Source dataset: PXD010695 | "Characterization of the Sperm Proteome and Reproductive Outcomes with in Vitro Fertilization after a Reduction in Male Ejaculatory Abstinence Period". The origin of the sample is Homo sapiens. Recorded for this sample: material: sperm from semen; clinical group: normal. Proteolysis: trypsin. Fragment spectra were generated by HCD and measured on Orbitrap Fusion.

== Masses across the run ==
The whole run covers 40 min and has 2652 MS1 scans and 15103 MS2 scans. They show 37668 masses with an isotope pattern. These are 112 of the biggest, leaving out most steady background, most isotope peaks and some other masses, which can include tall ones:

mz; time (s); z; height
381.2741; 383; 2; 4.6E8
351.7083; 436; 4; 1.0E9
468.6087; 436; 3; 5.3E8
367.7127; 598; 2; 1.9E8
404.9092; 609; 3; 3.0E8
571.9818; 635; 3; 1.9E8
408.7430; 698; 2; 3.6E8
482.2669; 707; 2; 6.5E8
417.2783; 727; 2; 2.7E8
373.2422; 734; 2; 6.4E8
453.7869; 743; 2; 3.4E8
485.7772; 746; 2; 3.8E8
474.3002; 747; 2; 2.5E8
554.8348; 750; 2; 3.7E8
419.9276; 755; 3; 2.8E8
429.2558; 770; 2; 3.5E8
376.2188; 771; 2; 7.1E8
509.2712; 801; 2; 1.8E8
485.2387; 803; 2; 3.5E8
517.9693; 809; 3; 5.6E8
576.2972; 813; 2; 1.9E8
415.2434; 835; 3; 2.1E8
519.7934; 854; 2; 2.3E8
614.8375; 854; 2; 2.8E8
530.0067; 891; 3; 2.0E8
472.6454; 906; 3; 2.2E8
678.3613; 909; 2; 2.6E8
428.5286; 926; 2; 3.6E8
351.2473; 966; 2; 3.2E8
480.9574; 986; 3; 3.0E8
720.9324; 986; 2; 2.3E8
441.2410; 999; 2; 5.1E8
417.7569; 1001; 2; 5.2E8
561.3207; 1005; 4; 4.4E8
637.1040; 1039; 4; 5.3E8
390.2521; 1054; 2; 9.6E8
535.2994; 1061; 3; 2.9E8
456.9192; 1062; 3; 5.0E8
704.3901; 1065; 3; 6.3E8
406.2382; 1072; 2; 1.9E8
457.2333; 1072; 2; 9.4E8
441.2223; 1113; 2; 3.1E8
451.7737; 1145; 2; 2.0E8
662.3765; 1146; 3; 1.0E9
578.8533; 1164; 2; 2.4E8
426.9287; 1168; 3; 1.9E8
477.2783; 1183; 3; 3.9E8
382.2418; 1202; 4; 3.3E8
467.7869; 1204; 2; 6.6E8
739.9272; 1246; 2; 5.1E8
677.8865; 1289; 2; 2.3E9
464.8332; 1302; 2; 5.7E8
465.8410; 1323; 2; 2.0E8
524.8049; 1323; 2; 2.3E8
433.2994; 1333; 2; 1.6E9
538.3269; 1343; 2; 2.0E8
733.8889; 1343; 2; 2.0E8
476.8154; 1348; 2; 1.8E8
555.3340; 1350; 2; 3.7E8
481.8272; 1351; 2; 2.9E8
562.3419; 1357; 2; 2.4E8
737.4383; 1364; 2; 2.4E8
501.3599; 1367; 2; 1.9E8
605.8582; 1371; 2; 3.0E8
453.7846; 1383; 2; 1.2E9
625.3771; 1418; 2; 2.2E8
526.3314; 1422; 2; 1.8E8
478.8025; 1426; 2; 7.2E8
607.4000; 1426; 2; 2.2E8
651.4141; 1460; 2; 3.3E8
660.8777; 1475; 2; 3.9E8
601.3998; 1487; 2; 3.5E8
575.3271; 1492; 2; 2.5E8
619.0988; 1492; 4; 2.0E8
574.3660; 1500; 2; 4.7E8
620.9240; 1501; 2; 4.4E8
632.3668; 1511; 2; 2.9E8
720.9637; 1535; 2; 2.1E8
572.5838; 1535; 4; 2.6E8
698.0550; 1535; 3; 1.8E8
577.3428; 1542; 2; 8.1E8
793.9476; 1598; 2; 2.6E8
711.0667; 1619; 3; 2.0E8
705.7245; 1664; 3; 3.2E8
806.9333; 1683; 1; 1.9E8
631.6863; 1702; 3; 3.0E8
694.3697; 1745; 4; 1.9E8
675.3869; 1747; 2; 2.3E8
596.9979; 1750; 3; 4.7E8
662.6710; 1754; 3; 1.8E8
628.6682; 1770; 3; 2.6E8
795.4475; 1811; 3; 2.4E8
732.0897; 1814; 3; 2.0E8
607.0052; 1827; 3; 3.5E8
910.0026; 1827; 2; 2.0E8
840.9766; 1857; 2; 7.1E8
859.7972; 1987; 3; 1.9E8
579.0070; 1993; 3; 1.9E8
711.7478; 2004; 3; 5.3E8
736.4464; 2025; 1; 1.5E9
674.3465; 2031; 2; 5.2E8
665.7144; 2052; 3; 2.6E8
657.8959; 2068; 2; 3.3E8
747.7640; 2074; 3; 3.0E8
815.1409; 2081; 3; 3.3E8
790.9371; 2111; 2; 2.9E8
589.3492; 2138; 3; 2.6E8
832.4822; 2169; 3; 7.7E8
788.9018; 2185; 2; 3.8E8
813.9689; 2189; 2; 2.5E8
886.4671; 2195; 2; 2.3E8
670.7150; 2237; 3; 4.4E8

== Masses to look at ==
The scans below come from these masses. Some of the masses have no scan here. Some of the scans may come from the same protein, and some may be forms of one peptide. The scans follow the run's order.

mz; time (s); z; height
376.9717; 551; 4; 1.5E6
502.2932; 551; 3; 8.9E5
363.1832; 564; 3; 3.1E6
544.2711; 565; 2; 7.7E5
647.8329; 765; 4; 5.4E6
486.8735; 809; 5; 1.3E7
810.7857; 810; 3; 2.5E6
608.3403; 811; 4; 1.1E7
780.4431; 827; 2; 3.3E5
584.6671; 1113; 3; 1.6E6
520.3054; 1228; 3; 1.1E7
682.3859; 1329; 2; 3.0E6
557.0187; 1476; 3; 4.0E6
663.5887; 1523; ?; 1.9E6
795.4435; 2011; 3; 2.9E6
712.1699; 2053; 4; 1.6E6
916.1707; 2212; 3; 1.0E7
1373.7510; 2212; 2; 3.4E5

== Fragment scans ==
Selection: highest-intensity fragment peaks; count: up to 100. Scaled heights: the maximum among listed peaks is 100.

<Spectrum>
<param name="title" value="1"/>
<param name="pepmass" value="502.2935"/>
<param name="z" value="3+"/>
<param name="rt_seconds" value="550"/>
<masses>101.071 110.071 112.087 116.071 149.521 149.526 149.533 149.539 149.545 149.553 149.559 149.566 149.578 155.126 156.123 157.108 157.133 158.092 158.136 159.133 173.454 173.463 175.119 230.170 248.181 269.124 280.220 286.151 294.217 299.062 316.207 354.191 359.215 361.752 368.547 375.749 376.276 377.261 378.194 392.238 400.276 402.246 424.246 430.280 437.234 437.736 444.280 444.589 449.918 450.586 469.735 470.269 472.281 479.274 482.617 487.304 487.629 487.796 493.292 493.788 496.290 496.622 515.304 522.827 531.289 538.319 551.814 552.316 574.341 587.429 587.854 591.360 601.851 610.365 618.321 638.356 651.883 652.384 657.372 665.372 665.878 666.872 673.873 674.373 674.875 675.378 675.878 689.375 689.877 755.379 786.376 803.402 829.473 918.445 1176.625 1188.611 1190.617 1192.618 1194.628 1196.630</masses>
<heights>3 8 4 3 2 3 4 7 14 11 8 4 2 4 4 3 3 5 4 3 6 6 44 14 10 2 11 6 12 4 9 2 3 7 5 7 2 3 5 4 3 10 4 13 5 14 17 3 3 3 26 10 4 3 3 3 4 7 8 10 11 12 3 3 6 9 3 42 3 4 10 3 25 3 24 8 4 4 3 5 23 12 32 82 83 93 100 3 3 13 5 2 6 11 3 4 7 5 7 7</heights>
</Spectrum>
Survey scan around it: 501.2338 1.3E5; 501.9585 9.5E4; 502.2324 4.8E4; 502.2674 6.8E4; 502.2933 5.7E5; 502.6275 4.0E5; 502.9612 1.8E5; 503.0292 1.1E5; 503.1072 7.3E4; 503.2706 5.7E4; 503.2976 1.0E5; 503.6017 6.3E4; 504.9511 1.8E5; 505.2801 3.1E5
Match: [TMT6plex]-K[TMT6plex]YHSEVQR
Probability correct: 0.99
Protein: Coiled-coil domain-containing protein 150 (CCDC150, Q8NCX0)
Matched peaks: y1 175.119, b5++ 552.316, b6++ 601.851, y5 618.321, b7++ 665.878, b3++ 444.280, whole tag 230.170, y6 755.379, precursor-NH3+++ 496.622, b1++ 294.217, y7 918.445, precursor-H2O+++ 496.290, y3 402.246, imm. H 110.071, b2++ 375.749, b4++ 487.796, y2-NH3 286.151, y4 531.289, y1-NH3 158.092, y6++ 378.194, b1 587.429, imm. R-NH3 112.087, b7-NH3++ 657.372, imm. Q 101.071, y1-H2O 157.108

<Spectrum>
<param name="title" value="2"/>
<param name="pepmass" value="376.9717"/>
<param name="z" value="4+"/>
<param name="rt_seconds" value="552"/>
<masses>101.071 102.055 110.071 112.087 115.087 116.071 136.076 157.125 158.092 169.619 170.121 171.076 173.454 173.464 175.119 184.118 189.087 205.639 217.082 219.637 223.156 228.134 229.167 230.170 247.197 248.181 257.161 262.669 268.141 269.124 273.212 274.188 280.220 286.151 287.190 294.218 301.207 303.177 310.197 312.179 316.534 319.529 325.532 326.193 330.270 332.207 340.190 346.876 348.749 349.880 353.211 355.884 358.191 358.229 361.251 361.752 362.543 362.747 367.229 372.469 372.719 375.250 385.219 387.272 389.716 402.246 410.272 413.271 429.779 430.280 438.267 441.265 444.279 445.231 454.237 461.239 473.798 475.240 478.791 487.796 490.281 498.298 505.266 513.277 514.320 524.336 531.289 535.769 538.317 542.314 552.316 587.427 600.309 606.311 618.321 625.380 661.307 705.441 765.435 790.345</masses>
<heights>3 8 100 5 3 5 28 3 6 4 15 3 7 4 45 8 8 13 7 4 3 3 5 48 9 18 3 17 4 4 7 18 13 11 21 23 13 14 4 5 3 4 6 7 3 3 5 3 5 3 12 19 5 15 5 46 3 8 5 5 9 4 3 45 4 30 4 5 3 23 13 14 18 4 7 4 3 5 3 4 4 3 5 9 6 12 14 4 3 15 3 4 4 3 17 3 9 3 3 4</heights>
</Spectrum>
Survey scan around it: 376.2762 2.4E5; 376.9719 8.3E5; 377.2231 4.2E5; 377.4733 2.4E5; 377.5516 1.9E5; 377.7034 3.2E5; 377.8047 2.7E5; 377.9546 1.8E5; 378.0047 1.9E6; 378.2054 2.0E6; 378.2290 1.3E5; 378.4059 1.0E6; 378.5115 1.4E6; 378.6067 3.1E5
The same neutral mass as scan 1, in a different charge state and at about the same time. Recurring here: that scan's b1++, b3++, b4++, b5++, y1, y3, y4 and y5.
Match: [TMT6plex]-K[TMT6plex]YHSEVQR
Probability correct: 0.99
Protein: Coiled-coil domain-containing protein 150 (CCDC150, Q8NCX0)
Matched peaks: imm. H 110.071, whole tag 230.170, y1 175.119, y3 402.246, imm. Y 136.076, b1++ 294.218, b3++ 444.279, y5 618.321, y2 303.177, y4 531.289, y2-NH3 286.151, precursor-NH3++++ 372.719, y4-H2O 513.277, imm. E 102.055, b4+++ 325.532, y1-NH3 158.092, imm. R-NH3 112.087, precursor-H2O++++ 372.469, b4++ 487.796, b1 587.427, y5-H2O 600.309, b5++ 552.316, imm. Q 101.071, y3-NH3 385.219, b4-H2O++ 478.791
Likely co-fragmented peptide: [TMT6plex]-AGM[Oxidation]THIVR/3 at m/z 377.22, with y2 274.188, b2 358.229, y3 387.272, b3 505.266, b4 606.311, y5 625.380

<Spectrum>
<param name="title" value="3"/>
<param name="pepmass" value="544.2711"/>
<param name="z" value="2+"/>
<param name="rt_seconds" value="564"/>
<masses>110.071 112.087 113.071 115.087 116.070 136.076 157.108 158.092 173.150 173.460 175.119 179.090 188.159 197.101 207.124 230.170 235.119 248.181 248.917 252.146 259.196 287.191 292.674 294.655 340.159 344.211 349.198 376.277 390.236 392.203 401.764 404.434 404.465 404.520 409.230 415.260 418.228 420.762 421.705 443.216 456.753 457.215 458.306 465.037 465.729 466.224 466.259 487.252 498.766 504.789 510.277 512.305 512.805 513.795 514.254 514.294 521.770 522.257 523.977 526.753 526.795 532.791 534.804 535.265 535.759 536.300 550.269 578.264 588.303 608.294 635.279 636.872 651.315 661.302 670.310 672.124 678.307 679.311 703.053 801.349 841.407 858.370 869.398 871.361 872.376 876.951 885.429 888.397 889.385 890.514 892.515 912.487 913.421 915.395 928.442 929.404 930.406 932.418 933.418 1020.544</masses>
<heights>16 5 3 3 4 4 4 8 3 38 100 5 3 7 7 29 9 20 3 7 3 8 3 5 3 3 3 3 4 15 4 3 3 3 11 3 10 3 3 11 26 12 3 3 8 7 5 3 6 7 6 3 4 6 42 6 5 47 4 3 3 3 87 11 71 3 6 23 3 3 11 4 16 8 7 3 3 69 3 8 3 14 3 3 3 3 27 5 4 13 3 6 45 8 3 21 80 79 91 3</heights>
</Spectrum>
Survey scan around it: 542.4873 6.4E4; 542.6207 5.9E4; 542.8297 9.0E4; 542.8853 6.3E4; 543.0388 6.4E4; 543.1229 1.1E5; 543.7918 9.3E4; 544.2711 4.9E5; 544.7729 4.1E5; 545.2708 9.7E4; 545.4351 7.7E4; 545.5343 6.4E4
Match: [TMT6plex]-GMC[Carbamidomethyl]TPHR
Probability correct: 0.98
Protein: Disintegrin and metalloproteinase domain-containing protein 29 (ADAM29, Q9UKF5)
Matched peaks: y1 175.119, precursor-NH3++ 535.759, b4 679.311, b6 913.421, whole tag 230.170, a6 885.429, b3 578.264, imm. H 110.071, a4 651.315, y3-NH3 392.203, b6++ 457.215, precursor-H2O++ 535.265, y3 409.230, b2 418.228, y1-NH3 158.092, b4-H2O 661.302, b1 287.191, y6 801.349, y5 670.310, a3 550.269, y4 510.277, imm. R-NH3 112.087, a2 390.236, y1-H2O 157.108, a1 259.196

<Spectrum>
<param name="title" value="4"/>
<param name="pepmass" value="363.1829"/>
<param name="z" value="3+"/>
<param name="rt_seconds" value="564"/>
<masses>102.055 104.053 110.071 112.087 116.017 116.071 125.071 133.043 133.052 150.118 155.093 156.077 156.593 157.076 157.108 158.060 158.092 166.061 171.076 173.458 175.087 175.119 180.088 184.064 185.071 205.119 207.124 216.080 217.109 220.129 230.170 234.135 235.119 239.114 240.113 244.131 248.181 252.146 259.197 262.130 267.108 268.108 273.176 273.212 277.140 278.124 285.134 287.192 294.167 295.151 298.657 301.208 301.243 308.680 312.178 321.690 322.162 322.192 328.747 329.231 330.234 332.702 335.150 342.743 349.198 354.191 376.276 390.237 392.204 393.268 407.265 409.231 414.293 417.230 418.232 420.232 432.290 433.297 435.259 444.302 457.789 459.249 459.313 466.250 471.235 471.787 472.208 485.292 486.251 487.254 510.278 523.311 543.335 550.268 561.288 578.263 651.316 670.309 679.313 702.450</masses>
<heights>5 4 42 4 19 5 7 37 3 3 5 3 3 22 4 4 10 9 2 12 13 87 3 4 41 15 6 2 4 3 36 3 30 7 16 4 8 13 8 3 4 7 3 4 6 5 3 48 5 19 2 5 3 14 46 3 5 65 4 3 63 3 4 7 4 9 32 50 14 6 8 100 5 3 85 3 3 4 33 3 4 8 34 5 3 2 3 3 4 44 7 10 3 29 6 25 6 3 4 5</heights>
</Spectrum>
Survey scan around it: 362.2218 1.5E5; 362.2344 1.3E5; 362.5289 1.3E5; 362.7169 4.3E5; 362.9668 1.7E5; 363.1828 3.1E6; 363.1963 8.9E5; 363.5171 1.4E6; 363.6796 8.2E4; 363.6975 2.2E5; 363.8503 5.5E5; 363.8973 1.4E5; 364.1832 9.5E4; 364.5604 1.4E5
Same neutral mass as scan 3, at another charge and at about the same time. Shared peaks include scan 3's b1, b2, b3, b4, y1, y3, y4 and y5.
Match: [TMT6plex]-GMC[Carbamidomethyl]TPHR
Probability correct: 0.99
Protein: Disintegrin and metalloproteinase domain-containing protein 29 (ADAM29, Q9UKF5)
Matched peaks: y3 409.231, y1 175.119, b2 418.232, a2 390.237, b1 287.192, y2 312.178, imm. H 110.071, imm. C(cam) 133.043, whole tag 230.170, int. PH 235.119, a3 550.268, b3 578.263, y2-NH3 295.151, y3++ 205.119, y3-NH3 392.204, y1-NH3 158.092, a1 259.197, y4 510.278, a4 651.316, int. PH-CO 207.124, y2-H2O 294.167, imm. R-NH3 112.087, imm. M 104.053, b4 679.313, y1-H2O 157.108, y5 670.309, y2++ 156.593

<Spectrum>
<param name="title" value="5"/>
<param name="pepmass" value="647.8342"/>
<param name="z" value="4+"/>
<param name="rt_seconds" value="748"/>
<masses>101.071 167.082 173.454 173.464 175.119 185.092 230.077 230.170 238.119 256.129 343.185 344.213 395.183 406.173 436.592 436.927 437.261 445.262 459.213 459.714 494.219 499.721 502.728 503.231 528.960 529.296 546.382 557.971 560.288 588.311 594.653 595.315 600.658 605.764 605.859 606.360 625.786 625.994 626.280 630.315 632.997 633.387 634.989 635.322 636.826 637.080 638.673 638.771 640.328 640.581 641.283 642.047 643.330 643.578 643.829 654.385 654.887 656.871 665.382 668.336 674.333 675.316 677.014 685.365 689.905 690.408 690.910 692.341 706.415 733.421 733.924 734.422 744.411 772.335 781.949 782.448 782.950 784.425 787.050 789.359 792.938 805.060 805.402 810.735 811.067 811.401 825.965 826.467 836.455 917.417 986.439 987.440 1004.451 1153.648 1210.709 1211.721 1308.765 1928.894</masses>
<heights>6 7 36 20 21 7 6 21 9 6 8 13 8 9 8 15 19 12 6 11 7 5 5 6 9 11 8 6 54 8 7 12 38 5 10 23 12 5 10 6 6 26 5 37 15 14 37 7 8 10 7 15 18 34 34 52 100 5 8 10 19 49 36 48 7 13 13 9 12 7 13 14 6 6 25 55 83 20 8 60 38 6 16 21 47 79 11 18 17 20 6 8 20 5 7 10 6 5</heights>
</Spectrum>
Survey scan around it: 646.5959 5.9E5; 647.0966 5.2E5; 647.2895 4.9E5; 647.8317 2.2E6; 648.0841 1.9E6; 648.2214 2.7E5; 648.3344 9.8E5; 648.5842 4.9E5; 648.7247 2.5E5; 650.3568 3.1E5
Match: unknown

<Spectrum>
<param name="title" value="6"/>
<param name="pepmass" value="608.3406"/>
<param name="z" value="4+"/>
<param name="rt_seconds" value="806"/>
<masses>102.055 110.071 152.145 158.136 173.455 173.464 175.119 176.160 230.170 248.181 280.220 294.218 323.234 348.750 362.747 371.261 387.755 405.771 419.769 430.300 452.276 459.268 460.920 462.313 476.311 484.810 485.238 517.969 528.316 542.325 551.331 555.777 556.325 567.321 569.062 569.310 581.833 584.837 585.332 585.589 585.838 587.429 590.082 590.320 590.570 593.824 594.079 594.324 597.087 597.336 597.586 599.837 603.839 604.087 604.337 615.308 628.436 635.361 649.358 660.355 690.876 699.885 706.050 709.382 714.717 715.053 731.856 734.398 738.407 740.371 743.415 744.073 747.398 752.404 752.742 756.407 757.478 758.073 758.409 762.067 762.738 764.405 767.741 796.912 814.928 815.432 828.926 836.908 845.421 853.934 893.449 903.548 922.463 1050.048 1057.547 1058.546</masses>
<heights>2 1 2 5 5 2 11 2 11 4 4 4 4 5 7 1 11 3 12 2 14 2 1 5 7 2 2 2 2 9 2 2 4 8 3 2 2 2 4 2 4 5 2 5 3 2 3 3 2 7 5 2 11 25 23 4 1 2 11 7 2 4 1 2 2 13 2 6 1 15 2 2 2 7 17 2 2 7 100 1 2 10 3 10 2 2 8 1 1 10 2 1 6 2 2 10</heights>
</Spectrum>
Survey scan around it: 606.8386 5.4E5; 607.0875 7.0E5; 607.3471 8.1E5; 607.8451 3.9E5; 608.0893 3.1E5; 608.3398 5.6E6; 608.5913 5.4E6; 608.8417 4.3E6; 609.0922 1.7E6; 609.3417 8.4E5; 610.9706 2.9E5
Match: [TMT6plex]-K[TMT6plex]HNLC[Carbamidomethyl]GETEEEK[TMT6plex]IR
Probability correct: 0.99
Protein: Glutathione S-transferase Mu 4 (GSTM4, Q03013) (or a close relative)
Matched peaks: precursor-NH3++++ 604.087, precursor-NH3++++ isotope 604.337, b13+++ 752.742, y10++ 740.371, y5++ 452.276, b12+++ 715.053, b3++ 419.769, y1 175.119, precursor-H2O++++ 603.839, whole tag 230.170, b7++ 649.358, y4++ 387.755, y12++ 853.934, b9++ 764.405, y11++ 796.912, y7++ 567.321, b10++ 828.926, b2++ 362.747, b4++ 476.311, y9++ 660.355, y13++ 922.463, b1 587.429, b1++ 294.218, y13+++ 615.308, b5++ 556.325, b8++ 699.885, y3++ 323.234, b8-H2O++ 690.876, b11++ 893.449, b6++ 584.837, y4-NH3 757.478, imm. E 102.055, y10-NH3++ 731.856, y3-NH3 628.436, imm. H 110.071, y12-NH3++ 845.421, y5 903.548

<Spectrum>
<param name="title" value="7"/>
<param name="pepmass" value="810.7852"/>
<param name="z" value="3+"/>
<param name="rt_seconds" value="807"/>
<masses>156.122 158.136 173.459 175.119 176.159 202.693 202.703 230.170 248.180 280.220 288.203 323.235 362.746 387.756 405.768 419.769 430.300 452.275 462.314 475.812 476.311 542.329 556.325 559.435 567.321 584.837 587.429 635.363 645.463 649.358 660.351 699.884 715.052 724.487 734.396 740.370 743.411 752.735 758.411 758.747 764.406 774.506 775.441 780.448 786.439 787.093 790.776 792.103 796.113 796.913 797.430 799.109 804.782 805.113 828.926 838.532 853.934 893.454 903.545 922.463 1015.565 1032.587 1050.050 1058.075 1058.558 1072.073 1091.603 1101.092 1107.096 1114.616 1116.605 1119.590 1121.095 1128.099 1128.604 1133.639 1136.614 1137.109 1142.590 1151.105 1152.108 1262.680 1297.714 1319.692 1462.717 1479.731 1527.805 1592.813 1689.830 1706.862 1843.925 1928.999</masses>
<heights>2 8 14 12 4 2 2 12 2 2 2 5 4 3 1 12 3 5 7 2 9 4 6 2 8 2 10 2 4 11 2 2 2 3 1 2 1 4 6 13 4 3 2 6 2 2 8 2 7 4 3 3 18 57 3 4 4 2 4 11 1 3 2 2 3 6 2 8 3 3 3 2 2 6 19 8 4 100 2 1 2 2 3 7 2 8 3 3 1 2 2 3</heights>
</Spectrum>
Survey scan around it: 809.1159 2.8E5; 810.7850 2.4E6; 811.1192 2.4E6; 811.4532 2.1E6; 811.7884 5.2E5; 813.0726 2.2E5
Same neutral mass as scan 6, at another charge and at about the same time. Recurring here: that scan's y5, y5++, y7++, y9++, y10++, y11++, y12++ and y13++.
Match: [TMT6plex]-K[TMT6plex]HNLC[Carbamidomethyl]GETEEEK[TMT6plex]IR
Probability correct: 0.99
Protein: Glutathione S-transferase Mu 4 (GSTM4, Q03013) (or a close relative)
Matched peaks: precursor-NH3+++ 805.113, precursor-H2O+++ 804.782, whole tag 230.170, y1 175.119, b3++ 419.769, y13++ 922.463, b7++ 649.358, b1 587.429, b4++ 476.311, y7 1133.639, y7++ 567.321, y10 1479.731, y9 1319.692, b5++ 556.325, b12++ 1072.073, y3++ 323.235, y5++ 452.275, y12++ 853.934, b2++ 362.746, y11++ 796.913, y3 645.463, b3 838.532, y5 903.545, b9++ 764.406, b10++ 828.926, b7 1297.714, y4++ 387.756, y11 1592.813, y4 774.506, b2 724.487, b9 1527.805, y6 1032.587, y7-NH3 1116.605, b11++ 893.454, y9++ 660.351, y10-NH3 1462.717, a1 559.435, y10++ 740.370, y12 1706.862, b6++ 584.837, y13 1843.925, b8++ 699.884, y2 288.203, y8 1262.680, y6-NH3 1015.565, y12-NH3 1689.830

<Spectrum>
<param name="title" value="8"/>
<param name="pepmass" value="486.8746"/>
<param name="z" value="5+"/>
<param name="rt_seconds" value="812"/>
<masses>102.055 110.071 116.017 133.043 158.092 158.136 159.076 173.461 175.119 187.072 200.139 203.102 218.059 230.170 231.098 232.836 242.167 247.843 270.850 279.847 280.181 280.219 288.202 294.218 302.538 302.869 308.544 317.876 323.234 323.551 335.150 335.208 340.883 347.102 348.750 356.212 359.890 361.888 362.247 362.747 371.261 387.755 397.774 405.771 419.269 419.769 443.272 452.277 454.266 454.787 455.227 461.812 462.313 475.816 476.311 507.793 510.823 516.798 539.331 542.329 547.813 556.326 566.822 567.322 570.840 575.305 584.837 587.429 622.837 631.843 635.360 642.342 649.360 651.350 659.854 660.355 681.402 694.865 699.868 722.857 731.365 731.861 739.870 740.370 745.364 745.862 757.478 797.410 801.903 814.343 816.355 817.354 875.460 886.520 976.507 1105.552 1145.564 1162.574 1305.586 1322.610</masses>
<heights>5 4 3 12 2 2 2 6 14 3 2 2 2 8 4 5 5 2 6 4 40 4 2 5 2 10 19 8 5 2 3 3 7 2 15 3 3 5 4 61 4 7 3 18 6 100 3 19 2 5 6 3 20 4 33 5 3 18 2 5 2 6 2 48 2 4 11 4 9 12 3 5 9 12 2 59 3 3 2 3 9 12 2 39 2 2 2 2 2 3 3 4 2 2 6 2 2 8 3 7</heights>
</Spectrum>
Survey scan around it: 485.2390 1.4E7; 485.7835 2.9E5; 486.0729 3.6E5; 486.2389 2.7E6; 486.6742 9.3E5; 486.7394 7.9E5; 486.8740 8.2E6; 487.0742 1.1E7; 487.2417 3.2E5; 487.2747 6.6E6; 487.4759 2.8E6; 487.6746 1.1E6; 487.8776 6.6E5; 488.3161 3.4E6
Same neutral mass as scan 7, at another charge and at about the same time. The peaks in common include scan 7's y1, y2, y3++, y4++, y5++, y7++, y9++ and y10++.
Match: [TMT6plex]-K[TMT6plex]HNLC[Carbamidomethyl]GETEEEK[TMT6plex]IR
Probability correct: 0.99
Protein: Glutathione S-transferase Mu 4 (GSTM4, Q03013) (or a close relative)
Matched peaks: b3++ 419.769, b2++ 362.747, y9++ 660.355, y7++ 567.322, b3+++ 280.181, y10++ 740.370, b4++ 476.311, y5++ 452.277, y6++ 516.798, y1 175.119, imm. C(cam) 133.043, y10-NH3++ 731.861, y9-H2O++ 651.350, y8++ 631.843, b6++ 584.837, b7++ 649.360, y10-H2O++ 731.365, y8-H2O++ 622.837, b4+++ 317.876, whole tag 230.170, y4++ 387.755, b5++ 556.326, b2+++ 242.167, y3++ 323.234, imm. E 102.055, y6-H2O++ 507.793, b1++ 294.218, imm. H 110.071, b1 587.429, int. ET 231.098, y5-H2O++ 443.272, int. GE 187.072, int. ET-CO 203.102, y1-NH3 158.092, y2 288.202, int. C[Carbamidomethyl]G 218.059, y5-NH3 886.520, int. C[Carbamidomethyl]GE 347.102, y4-NH3 757.478, int. GE-CO 159.076, b5-NH3++ 547.813

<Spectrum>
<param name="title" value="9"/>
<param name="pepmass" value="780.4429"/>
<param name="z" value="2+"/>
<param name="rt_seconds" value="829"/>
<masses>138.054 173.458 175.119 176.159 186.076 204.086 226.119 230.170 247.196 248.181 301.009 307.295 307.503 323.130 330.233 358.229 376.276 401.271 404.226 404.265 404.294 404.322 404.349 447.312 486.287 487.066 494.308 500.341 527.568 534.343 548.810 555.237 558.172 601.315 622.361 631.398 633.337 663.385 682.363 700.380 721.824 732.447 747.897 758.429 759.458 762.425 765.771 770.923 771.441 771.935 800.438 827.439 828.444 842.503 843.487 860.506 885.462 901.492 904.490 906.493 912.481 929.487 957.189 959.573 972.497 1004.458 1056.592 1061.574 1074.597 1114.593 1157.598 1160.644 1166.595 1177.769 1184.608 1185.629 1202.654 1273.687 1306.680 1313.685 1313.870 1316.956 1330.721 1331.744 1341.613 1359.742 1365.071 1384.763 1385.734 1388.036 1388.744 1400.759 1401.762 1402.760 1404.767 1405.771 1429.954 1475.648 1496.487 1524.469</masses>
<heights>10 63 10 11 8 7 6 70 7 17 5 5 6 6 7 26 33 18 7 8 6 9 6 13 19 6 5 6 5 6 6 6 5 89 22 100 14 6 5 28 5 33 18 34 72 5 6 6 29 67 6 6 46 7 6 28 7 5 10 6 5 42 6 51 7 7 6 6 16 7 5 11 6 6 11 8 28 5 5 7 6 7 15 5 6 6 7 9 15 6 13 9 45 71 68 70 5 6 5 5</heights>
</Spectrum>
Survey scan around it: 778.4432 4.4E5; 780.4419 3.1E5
Match: [TMT6plex]-QQDVQTPSAK[TMT6plex]
Probability correct: 0.99
Protein: Disintegrin and metalloproteinase domain-containing protein 29 (ADAM29, Q9UKF5)
Matched peaks: y4 631.398, b3 601.315, whole tag 230.170, precursor-NH3++ 771.935, y7 959.573, b5 828.444, b6 929.487, y5 732.447, y1 376.276, precursor-H2O++ 771.441, b4 700.380, y6 860.506, y9 1202.654, b1 358.229, b2 486.287, y8 1074.597, y2 447.312, b9 1184.608, y9-NH3 1185.629, a1 330.233, y6-NH3 843.487, b9-H2O 1166.595, y8-H2O 1056.592, y3 534.343, b4-H2O 682.363, a6 901.492

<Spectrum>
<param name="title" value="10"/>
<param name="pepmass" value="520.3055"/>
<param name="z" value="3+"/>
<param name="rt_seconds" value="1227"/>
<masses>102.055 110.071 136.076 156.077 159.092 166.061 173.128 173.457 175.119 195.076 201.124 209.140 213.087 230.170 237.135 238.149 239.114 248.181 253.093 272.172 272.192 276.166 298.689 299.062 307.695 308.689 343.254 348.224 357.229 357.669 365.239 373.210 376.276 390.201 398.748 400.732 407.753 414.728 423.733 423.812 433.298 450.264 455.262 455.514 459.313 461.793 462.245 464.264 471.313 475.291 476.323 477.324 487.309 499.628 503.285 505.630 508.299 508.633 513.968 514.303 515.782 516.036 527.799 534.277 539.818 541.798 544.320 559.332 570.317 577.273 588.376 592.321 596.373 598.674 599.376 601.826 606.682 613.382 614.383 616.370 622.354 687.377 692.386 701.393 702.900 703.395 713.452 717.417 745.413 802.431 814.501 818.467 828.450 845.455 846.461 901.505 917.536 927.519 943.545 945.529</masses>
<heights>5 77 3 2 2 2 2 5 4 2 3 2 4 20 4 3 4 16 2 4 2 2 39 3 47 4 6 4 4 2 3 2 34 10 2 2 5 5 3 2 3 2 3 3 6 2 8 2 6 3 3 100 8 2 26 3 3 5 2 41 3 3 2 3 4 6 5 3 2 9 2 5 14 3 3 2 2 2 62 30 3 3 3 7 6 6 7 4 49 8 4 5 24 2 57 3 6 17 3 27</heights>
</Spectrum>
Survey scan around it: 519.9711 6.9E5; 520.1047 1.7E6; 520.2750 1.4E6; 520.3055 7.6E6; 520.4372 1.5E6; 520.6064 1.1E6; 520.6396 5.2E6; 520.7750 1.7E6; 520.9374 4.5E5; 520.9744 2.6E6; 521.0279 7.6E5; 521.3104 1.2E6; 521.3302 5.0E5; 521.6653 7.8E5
Match: [TMT6plex]-C[Carbamidomethyl]LLETVHTK[TMT6plex]
Probability correct: 0.99
Protein: Disintegrin and metalloproteinase domain-containing protein 29 (ADAM29, Q9UKF5)
Matched peaks: y2 477.324, imm. H 110.071, y3 614.383, b5 846.461, b4 745.413, y3++ 307.695, precursor-H2O+++ 514.303, y3-H2O++ 298.689, y1 376.276, b3 616.370, b6 945.529, b2 503.285, b5-H2O 828.450, whole tag 230.170, b6-H2O 927.519, y3-H2O 596.373, b1 390.201, y4 713.452, y2-H2O 459.313, a6 917.536, b7++ 541.798, imm. E 102.055, b8++ 592.321, a5 818.467, y5++ 407.753, int. HT 239.114, int. VH 237.135, y4++ 357.229, a4 717.417, y4-H2O++ 348.224, y5 814.501, int. TV 201.124, y6 943.545, a2 475.291, int. VH-CO 209.140, a3 588.376, int. TV-CO 173.128, y5-H2O++ 398.748

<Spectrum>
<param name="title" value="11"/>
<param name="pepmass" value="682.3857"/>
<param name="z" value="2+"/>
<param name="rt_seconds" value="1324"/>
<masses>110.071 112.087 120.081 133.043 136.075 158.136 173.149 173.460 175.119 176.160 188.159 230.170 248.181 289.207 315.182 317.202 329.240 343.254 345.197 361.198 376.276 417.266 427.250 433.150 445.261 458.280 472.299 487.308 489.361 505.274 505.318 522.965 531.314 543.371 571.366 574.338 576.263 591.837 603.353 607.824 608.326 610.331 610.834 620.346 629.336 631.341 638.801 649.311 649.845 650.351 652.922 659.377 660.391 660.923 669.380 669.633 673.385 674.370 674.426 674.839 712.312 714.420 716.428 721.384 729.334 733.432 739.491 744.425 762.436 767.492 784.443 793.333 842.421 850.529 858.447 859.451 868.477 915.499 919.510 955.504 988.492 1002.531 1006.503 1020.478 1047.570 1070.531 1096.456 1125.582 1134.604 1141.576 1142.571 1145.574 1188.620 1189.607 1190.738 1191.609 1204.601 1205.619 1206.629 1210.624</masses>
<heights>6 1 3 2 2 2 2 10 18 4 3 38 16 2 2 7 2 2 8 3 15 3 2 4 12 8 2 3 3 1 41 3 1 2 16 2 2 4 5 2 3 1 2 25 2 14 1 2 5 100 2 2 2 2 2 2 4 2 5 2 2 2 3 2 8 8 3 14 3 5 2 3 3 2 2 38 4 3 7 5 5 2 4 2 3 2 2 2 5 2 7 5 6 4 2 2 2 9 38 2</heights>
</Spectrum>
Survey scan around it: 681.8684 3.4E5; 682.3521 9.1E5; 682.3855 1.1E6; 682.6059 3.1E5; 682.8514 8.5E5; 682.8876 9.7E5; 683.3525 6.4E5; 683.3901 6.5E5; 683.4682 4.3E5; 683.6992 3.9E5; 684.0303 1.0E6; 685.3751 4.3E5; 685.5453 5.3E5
Match: [TMT6plex]-SQWLN[Deamidated]EK[TMT6plex]
Probability correct: 0.99
Protein: Glutathione S-transferase Mu 4 (GSTM4, Q03013) (or a close relative)
Matched peaks: y2 505.318, b5 859.451, whole tag 230.170, y3 620.346, y1 376.276, b3 631.341, b4 744.425, b2 445.261, y4 733.432, b1 317.202, y5 919.510, b6 988.492, precursor-H2O++ 673.385, a2 417.266, a4 716.428, b5-NH3 842.421, y2-H2O 487.308, y6 1047.570, a1 289.207, b2-H2O 427.250

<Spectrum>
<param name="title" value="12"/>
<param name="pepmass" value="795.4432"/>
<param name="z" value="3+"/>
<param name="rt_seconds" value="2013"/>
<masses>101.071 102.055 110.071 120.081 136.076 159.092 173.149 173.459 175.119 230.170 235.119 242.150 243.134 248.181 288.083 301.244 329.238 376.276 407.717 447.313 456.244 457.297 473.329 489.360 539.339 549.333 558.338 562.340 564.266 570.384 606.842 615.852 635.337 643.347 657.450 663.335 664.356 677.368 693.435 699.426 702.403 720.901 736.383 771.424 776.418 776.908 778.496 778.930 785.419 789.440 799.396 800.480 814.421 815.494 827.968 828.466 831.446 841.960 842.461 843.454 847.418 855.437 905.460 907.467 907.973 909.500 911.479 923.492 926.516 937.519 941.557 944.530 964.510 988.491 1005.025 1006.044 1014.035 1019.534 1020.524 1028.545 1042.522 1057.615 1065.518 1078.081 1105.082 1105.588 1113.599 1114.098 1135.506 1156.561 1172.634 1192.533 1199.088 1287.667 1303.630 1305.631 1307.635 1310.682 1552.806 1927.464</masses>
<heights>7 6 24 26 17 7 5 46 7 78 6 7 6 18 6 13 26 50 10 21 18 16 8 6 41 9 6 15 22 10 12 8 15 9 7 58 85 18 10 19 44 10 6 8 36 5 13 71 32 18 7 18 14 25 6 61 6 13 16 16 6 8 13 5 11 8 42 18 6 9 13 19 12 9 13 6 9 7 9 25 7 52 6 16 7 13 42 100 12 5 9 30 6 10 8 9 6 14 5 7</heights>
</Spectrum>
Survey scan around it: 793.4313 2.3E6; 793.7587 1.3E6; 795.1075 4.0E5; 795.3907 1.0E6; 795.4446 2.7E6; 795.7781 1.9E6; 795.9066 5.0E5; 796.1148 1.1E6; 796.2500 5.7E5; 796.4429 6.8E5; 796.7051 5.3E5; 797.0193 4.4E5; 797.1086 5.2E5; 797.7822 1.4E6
Match: [TMT6plex]-VQLEELRDDLELYYK[TMT6plex]
Probability correct: 0.99
Protein: Conserved oligomeric Golgi complex subunit 2 (COG2, Q14746)
Matched peaks: b9++ 664.356, whole tag 230.170, y10++ 778.930, b5 828.466, y6 1057.615, y1 376.276, y3 702.403, y2 539.339, b11-H2O++ 776.418, b11++ 785.419, b1 329.238, y14++ 1028.545, y4 815.494, b4 699.426, y5 944.530, precursor-H2O+++ 789.440, b13++ 923.492, imm. Y 136.076, y11++ 843.454, b2 457.297, b12++ isotope 842.461, y8-H2O++ 635.337, b9-NH3 1310.682, b12++ 841.960, b6 941.557, a1 301.244, b14++ 1005.025, b8++ 606.842, y13++ 964.510, y12++ 907.973, b10++ 720.901, y8 1287.667, b3 570.384, y13+++ 643.347, b7++ 549.333, y7 1172.634, imm. Q 101.071, int. QL 242.150, y14-H2O++ 1019.534, y5-H2O 926.516, imm. E 102.055, int. LE 243.134, b11-NH3 1552.806, b11-NH3++ 776.908

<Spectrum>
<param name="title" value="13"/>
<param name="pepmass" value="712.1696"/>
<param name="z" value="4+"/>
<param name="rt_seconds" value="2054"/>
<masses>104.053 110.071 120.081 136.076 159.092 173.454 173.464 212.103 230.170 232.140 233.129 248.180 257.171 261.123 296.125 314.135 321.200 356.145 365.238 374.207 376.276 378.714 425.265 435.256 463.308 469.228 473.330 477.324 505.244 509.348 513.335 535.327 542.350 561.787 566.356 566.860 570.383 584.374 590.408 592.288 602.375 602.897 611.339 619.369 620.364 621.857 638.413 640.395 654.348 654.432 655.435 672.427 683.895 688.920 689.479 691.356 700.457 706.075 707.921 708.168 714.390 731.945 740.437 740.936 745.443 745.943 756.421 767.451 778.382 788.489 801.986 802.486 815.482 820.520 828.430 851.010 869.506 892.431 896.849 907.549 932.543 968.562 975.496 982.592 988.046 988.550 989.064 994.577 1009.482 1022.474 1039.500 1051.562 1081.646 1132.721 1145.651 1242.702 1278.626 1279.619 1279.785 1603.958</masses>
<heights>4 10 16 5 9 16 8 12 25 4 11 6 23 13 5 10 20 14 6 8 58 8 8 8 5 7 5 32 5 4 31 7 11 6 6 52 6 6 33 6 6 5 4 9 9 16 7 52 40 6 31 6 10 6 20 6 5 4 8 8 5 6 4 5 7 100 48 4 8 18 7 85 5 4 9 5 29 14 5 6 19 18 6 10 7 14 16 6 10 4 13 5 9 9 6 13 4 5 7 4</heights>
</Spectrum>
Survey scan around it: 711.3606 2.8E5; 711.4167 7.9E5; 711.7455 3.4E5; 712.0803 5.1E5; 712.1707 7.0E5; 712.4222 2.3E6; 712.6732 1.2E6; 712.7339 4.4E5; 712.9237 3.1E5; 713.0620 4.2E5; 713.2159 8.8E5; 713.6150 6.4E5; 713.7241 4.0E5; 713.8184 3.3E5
Match: [TMT6plex]-FK[TMT6plex]LGLDFPNLPYLIDGAHK[TMT6plex]
Probability correct: 0.99
Protein: Glutathione S-transferase Mu 4 (GSTM4, Q03013) (or a close relative)
Matched peaks: b9++ 745.943, b10++ 802.486, y1 376.276, b6++ 566.860, b7++ 640.395, y5 756.421, y2 513.335, y6 869.506, whole tag 230.170, y2++ 257.171, y4++ 321.200, b12++ 932.543, y9++ 621.857, imm. F 120.081, y9 1242.702, int. PY 261.123, int. PN 212.103, int. PY-CO 233.129, y7 982.592, imm. H 110.071, b6 1132.721, int. LPY 374.207, precursor-NH3++++ 707.921, y6++ 435.256, y5++ 378.714, precursor-NH3++++ isotope 708.168, b7 1279.785, y3 584.374, y8 1145.651, b8++ 688.920, imm. Y 136.076, b11++ 851.010, b5++ 509.348, b10 1603.958

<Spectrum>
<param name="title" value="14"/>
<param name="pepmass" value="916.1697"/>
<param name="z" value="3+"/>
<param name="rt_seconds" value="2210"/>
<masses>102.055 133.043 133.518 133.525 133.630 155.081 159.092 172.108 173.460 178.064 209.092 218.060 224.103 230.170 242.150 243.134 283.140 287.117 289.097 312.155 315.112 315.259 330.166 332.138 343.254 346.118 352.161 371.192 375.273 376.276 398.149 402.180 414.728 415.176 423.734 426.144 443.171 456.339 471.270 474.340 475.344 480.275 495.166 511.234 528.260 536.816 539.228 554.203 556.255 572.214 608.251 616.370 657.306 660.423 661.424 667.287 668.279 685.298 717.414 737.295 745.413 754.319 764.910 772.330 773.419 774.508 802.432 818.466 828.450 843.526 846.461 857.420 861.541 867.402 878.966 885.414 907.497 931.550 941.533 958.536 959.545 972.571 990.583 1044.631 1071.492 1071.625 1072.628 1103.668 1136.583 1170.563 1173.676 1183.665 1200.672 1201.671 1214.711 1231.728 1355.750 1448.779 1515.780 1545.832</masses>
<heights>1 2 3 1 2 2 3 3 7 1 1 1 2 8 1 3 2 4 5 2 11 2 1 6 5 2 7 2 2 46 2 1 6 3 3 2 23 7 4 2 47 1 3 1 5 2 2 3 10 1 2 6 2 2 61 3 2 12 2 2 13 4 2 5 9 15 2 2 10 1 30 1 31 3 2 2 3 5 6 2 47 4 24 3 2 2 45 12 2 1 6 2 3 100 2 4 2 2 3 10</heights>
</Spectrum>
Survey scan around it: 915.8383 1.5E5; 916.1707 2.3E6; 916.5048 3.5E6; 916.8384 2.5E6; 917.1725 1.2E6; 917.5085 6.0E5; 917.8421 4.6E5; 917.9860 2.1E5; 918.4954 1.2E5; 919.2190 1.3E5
Match: [TMT6plex]-LLC[Carbamidomethyl]ETLLEPGC[Carbamidomethyl]QLESLWVK[TMT6plex]
Probability correct: 0.99
Protein: Ribonuclease inhibitor (RNH1, P13489)
Matched peaks: b8 1201.671, y3 661.424, b6 959.545, y2 475.344, y1 376.276, b7 1072.628, y5 861.541, b5 846.461, y6 990.583, int. PGC[Carbamidomethyl]Q 443.171, y4 774.508, b4 745.413, y7 1103.668, int. PGC[Carbamidomethyl]QLE 685.298, int. PGC[Carbamidomethyl] 315.112, b5-H2O 828.450, y11 1545.832, int. PGC[Carbamidomethyl]QL 556.255, y11++ 773.419, whole tag 230.170, b2 456.339, b6-H2O 941.533, a8 1173.676, b3 616.370, int. C[Carbamidomethyl]Q 289.097, a6 931.550, b1 343.254, y8 1231.728, y6-H2O 972.571, b11 1515.780, imm. W 159.092, int. LE 243.134, a7 1044.631, int. PG 155.081, int. GC[Carbamidomethyl]Q 346.118, imm. C(cam) 133.043, a5 818.466, a4 717.414, int. QLE 371.192, a1 315.259, y11-NH3++ 764.910, int. LES-H2O 312.155, b8-H2O 1183.665, y10 1448.779, b10 1355.750, y5-H2O 843.526, int. QL 242.150, int. GC[Carbamidomethyl] 218.060, int. C[Carbamidomethyl]QL 402.180, int. LES 330.166, imm. E 102.055

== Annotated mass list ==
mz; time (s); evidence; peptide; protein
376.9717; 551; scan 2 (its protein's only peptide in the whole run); [TMT6plex]-K[TMT6plex]YHSEVQR; CCDC150 (rests on one peptide)
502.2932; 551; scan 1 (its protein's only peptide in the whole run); [TMT6plex]-K[TMT6plex]YHSEVQR; CCDC150 (rests on one peptide)
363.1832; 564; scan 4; [TMT6plex]-GMC[Carbamidomethyl]TPHR; ADAM29
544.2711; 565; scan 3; [TMT6plex]-GMC[Carbamidomethyl]TPHR; ADAM29
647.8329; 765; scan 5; not assigned; -
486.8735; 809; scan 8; [TMT6plex]-K[TMT6plex]HNLC[Carbamidomethyl]GETEEEK[TMT6plex]IR; GSTM4 (or a close relative)
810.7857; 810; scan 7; [TMT6plex]-K[TMT6plex]HNLC[Carbamidomethyl]GETEEEK[TMT6plex]IR; GSTM4 (or a close relative)
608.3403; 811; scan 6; [TMT6plex]-K[TMT6plex]HNLC[Carbamidomethyl]GETEEEK[TMT6plex]IR; GSTM4 (or a close relative)
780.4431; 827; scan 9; [TMT6plex]-QQDVQTPSAK[TMT6plex]; ADAM29
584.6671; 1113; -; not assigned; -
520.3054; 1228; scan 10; [TMT6plex]-C[Carbamidomethyl]LLETVHTK[TMT6plex]; ADAM29
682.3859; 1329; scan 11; [TMT6plex]-SQWLN[Deamidated]EK[TMT6plex]; GSTM4 (or a close relative)
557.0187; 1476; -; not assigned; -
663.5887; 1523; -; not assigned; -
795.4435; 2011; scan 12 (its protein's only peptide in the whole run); [TMT6plex]-VQLEELRDDLELYYK[TMT6plex]; COG2 (rests on one peptide)
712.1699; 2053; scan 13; [TMT6plex]-FK[TMT6plex]LGLDFPNLPYLIDGAHK[TMT6plex]; GSTM4 (or a close relative)
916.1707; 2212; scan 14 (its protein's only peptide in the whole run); [TMT6plex]-LLC[Carbamidomethyl]ETLLEPGC[Carbamidomethyl]QLESLWVK[TMT6plex]; RNH1 (rests on one peptide)
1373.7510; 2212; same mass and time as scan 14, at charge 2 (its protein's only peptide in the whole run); [TMT6plex]-LLC[Carbamidomethyl]ETLLEPGC[Carbamidomethyl]QLESLWVK[TMT6plex]; RNH1 (rests on one peptide)

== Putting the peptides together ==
- Scans 3, 4, 9 and 10: 3 peptides of Disintegrin and metalloproteinase domain-containing protein 29 (ADAM29, Q9UKF5). These scans cover residues 305-311, 384-392 and 707-716 of its 820 residues.
- Scans 6, 7, 8, 11 and 13: 3 peptides of Glutathione S-transferase Mu 4 (GSTM4, Q03013). These scans cover residues 44-69 and 83-96 of its 218 residues. Each could also come from a close relative.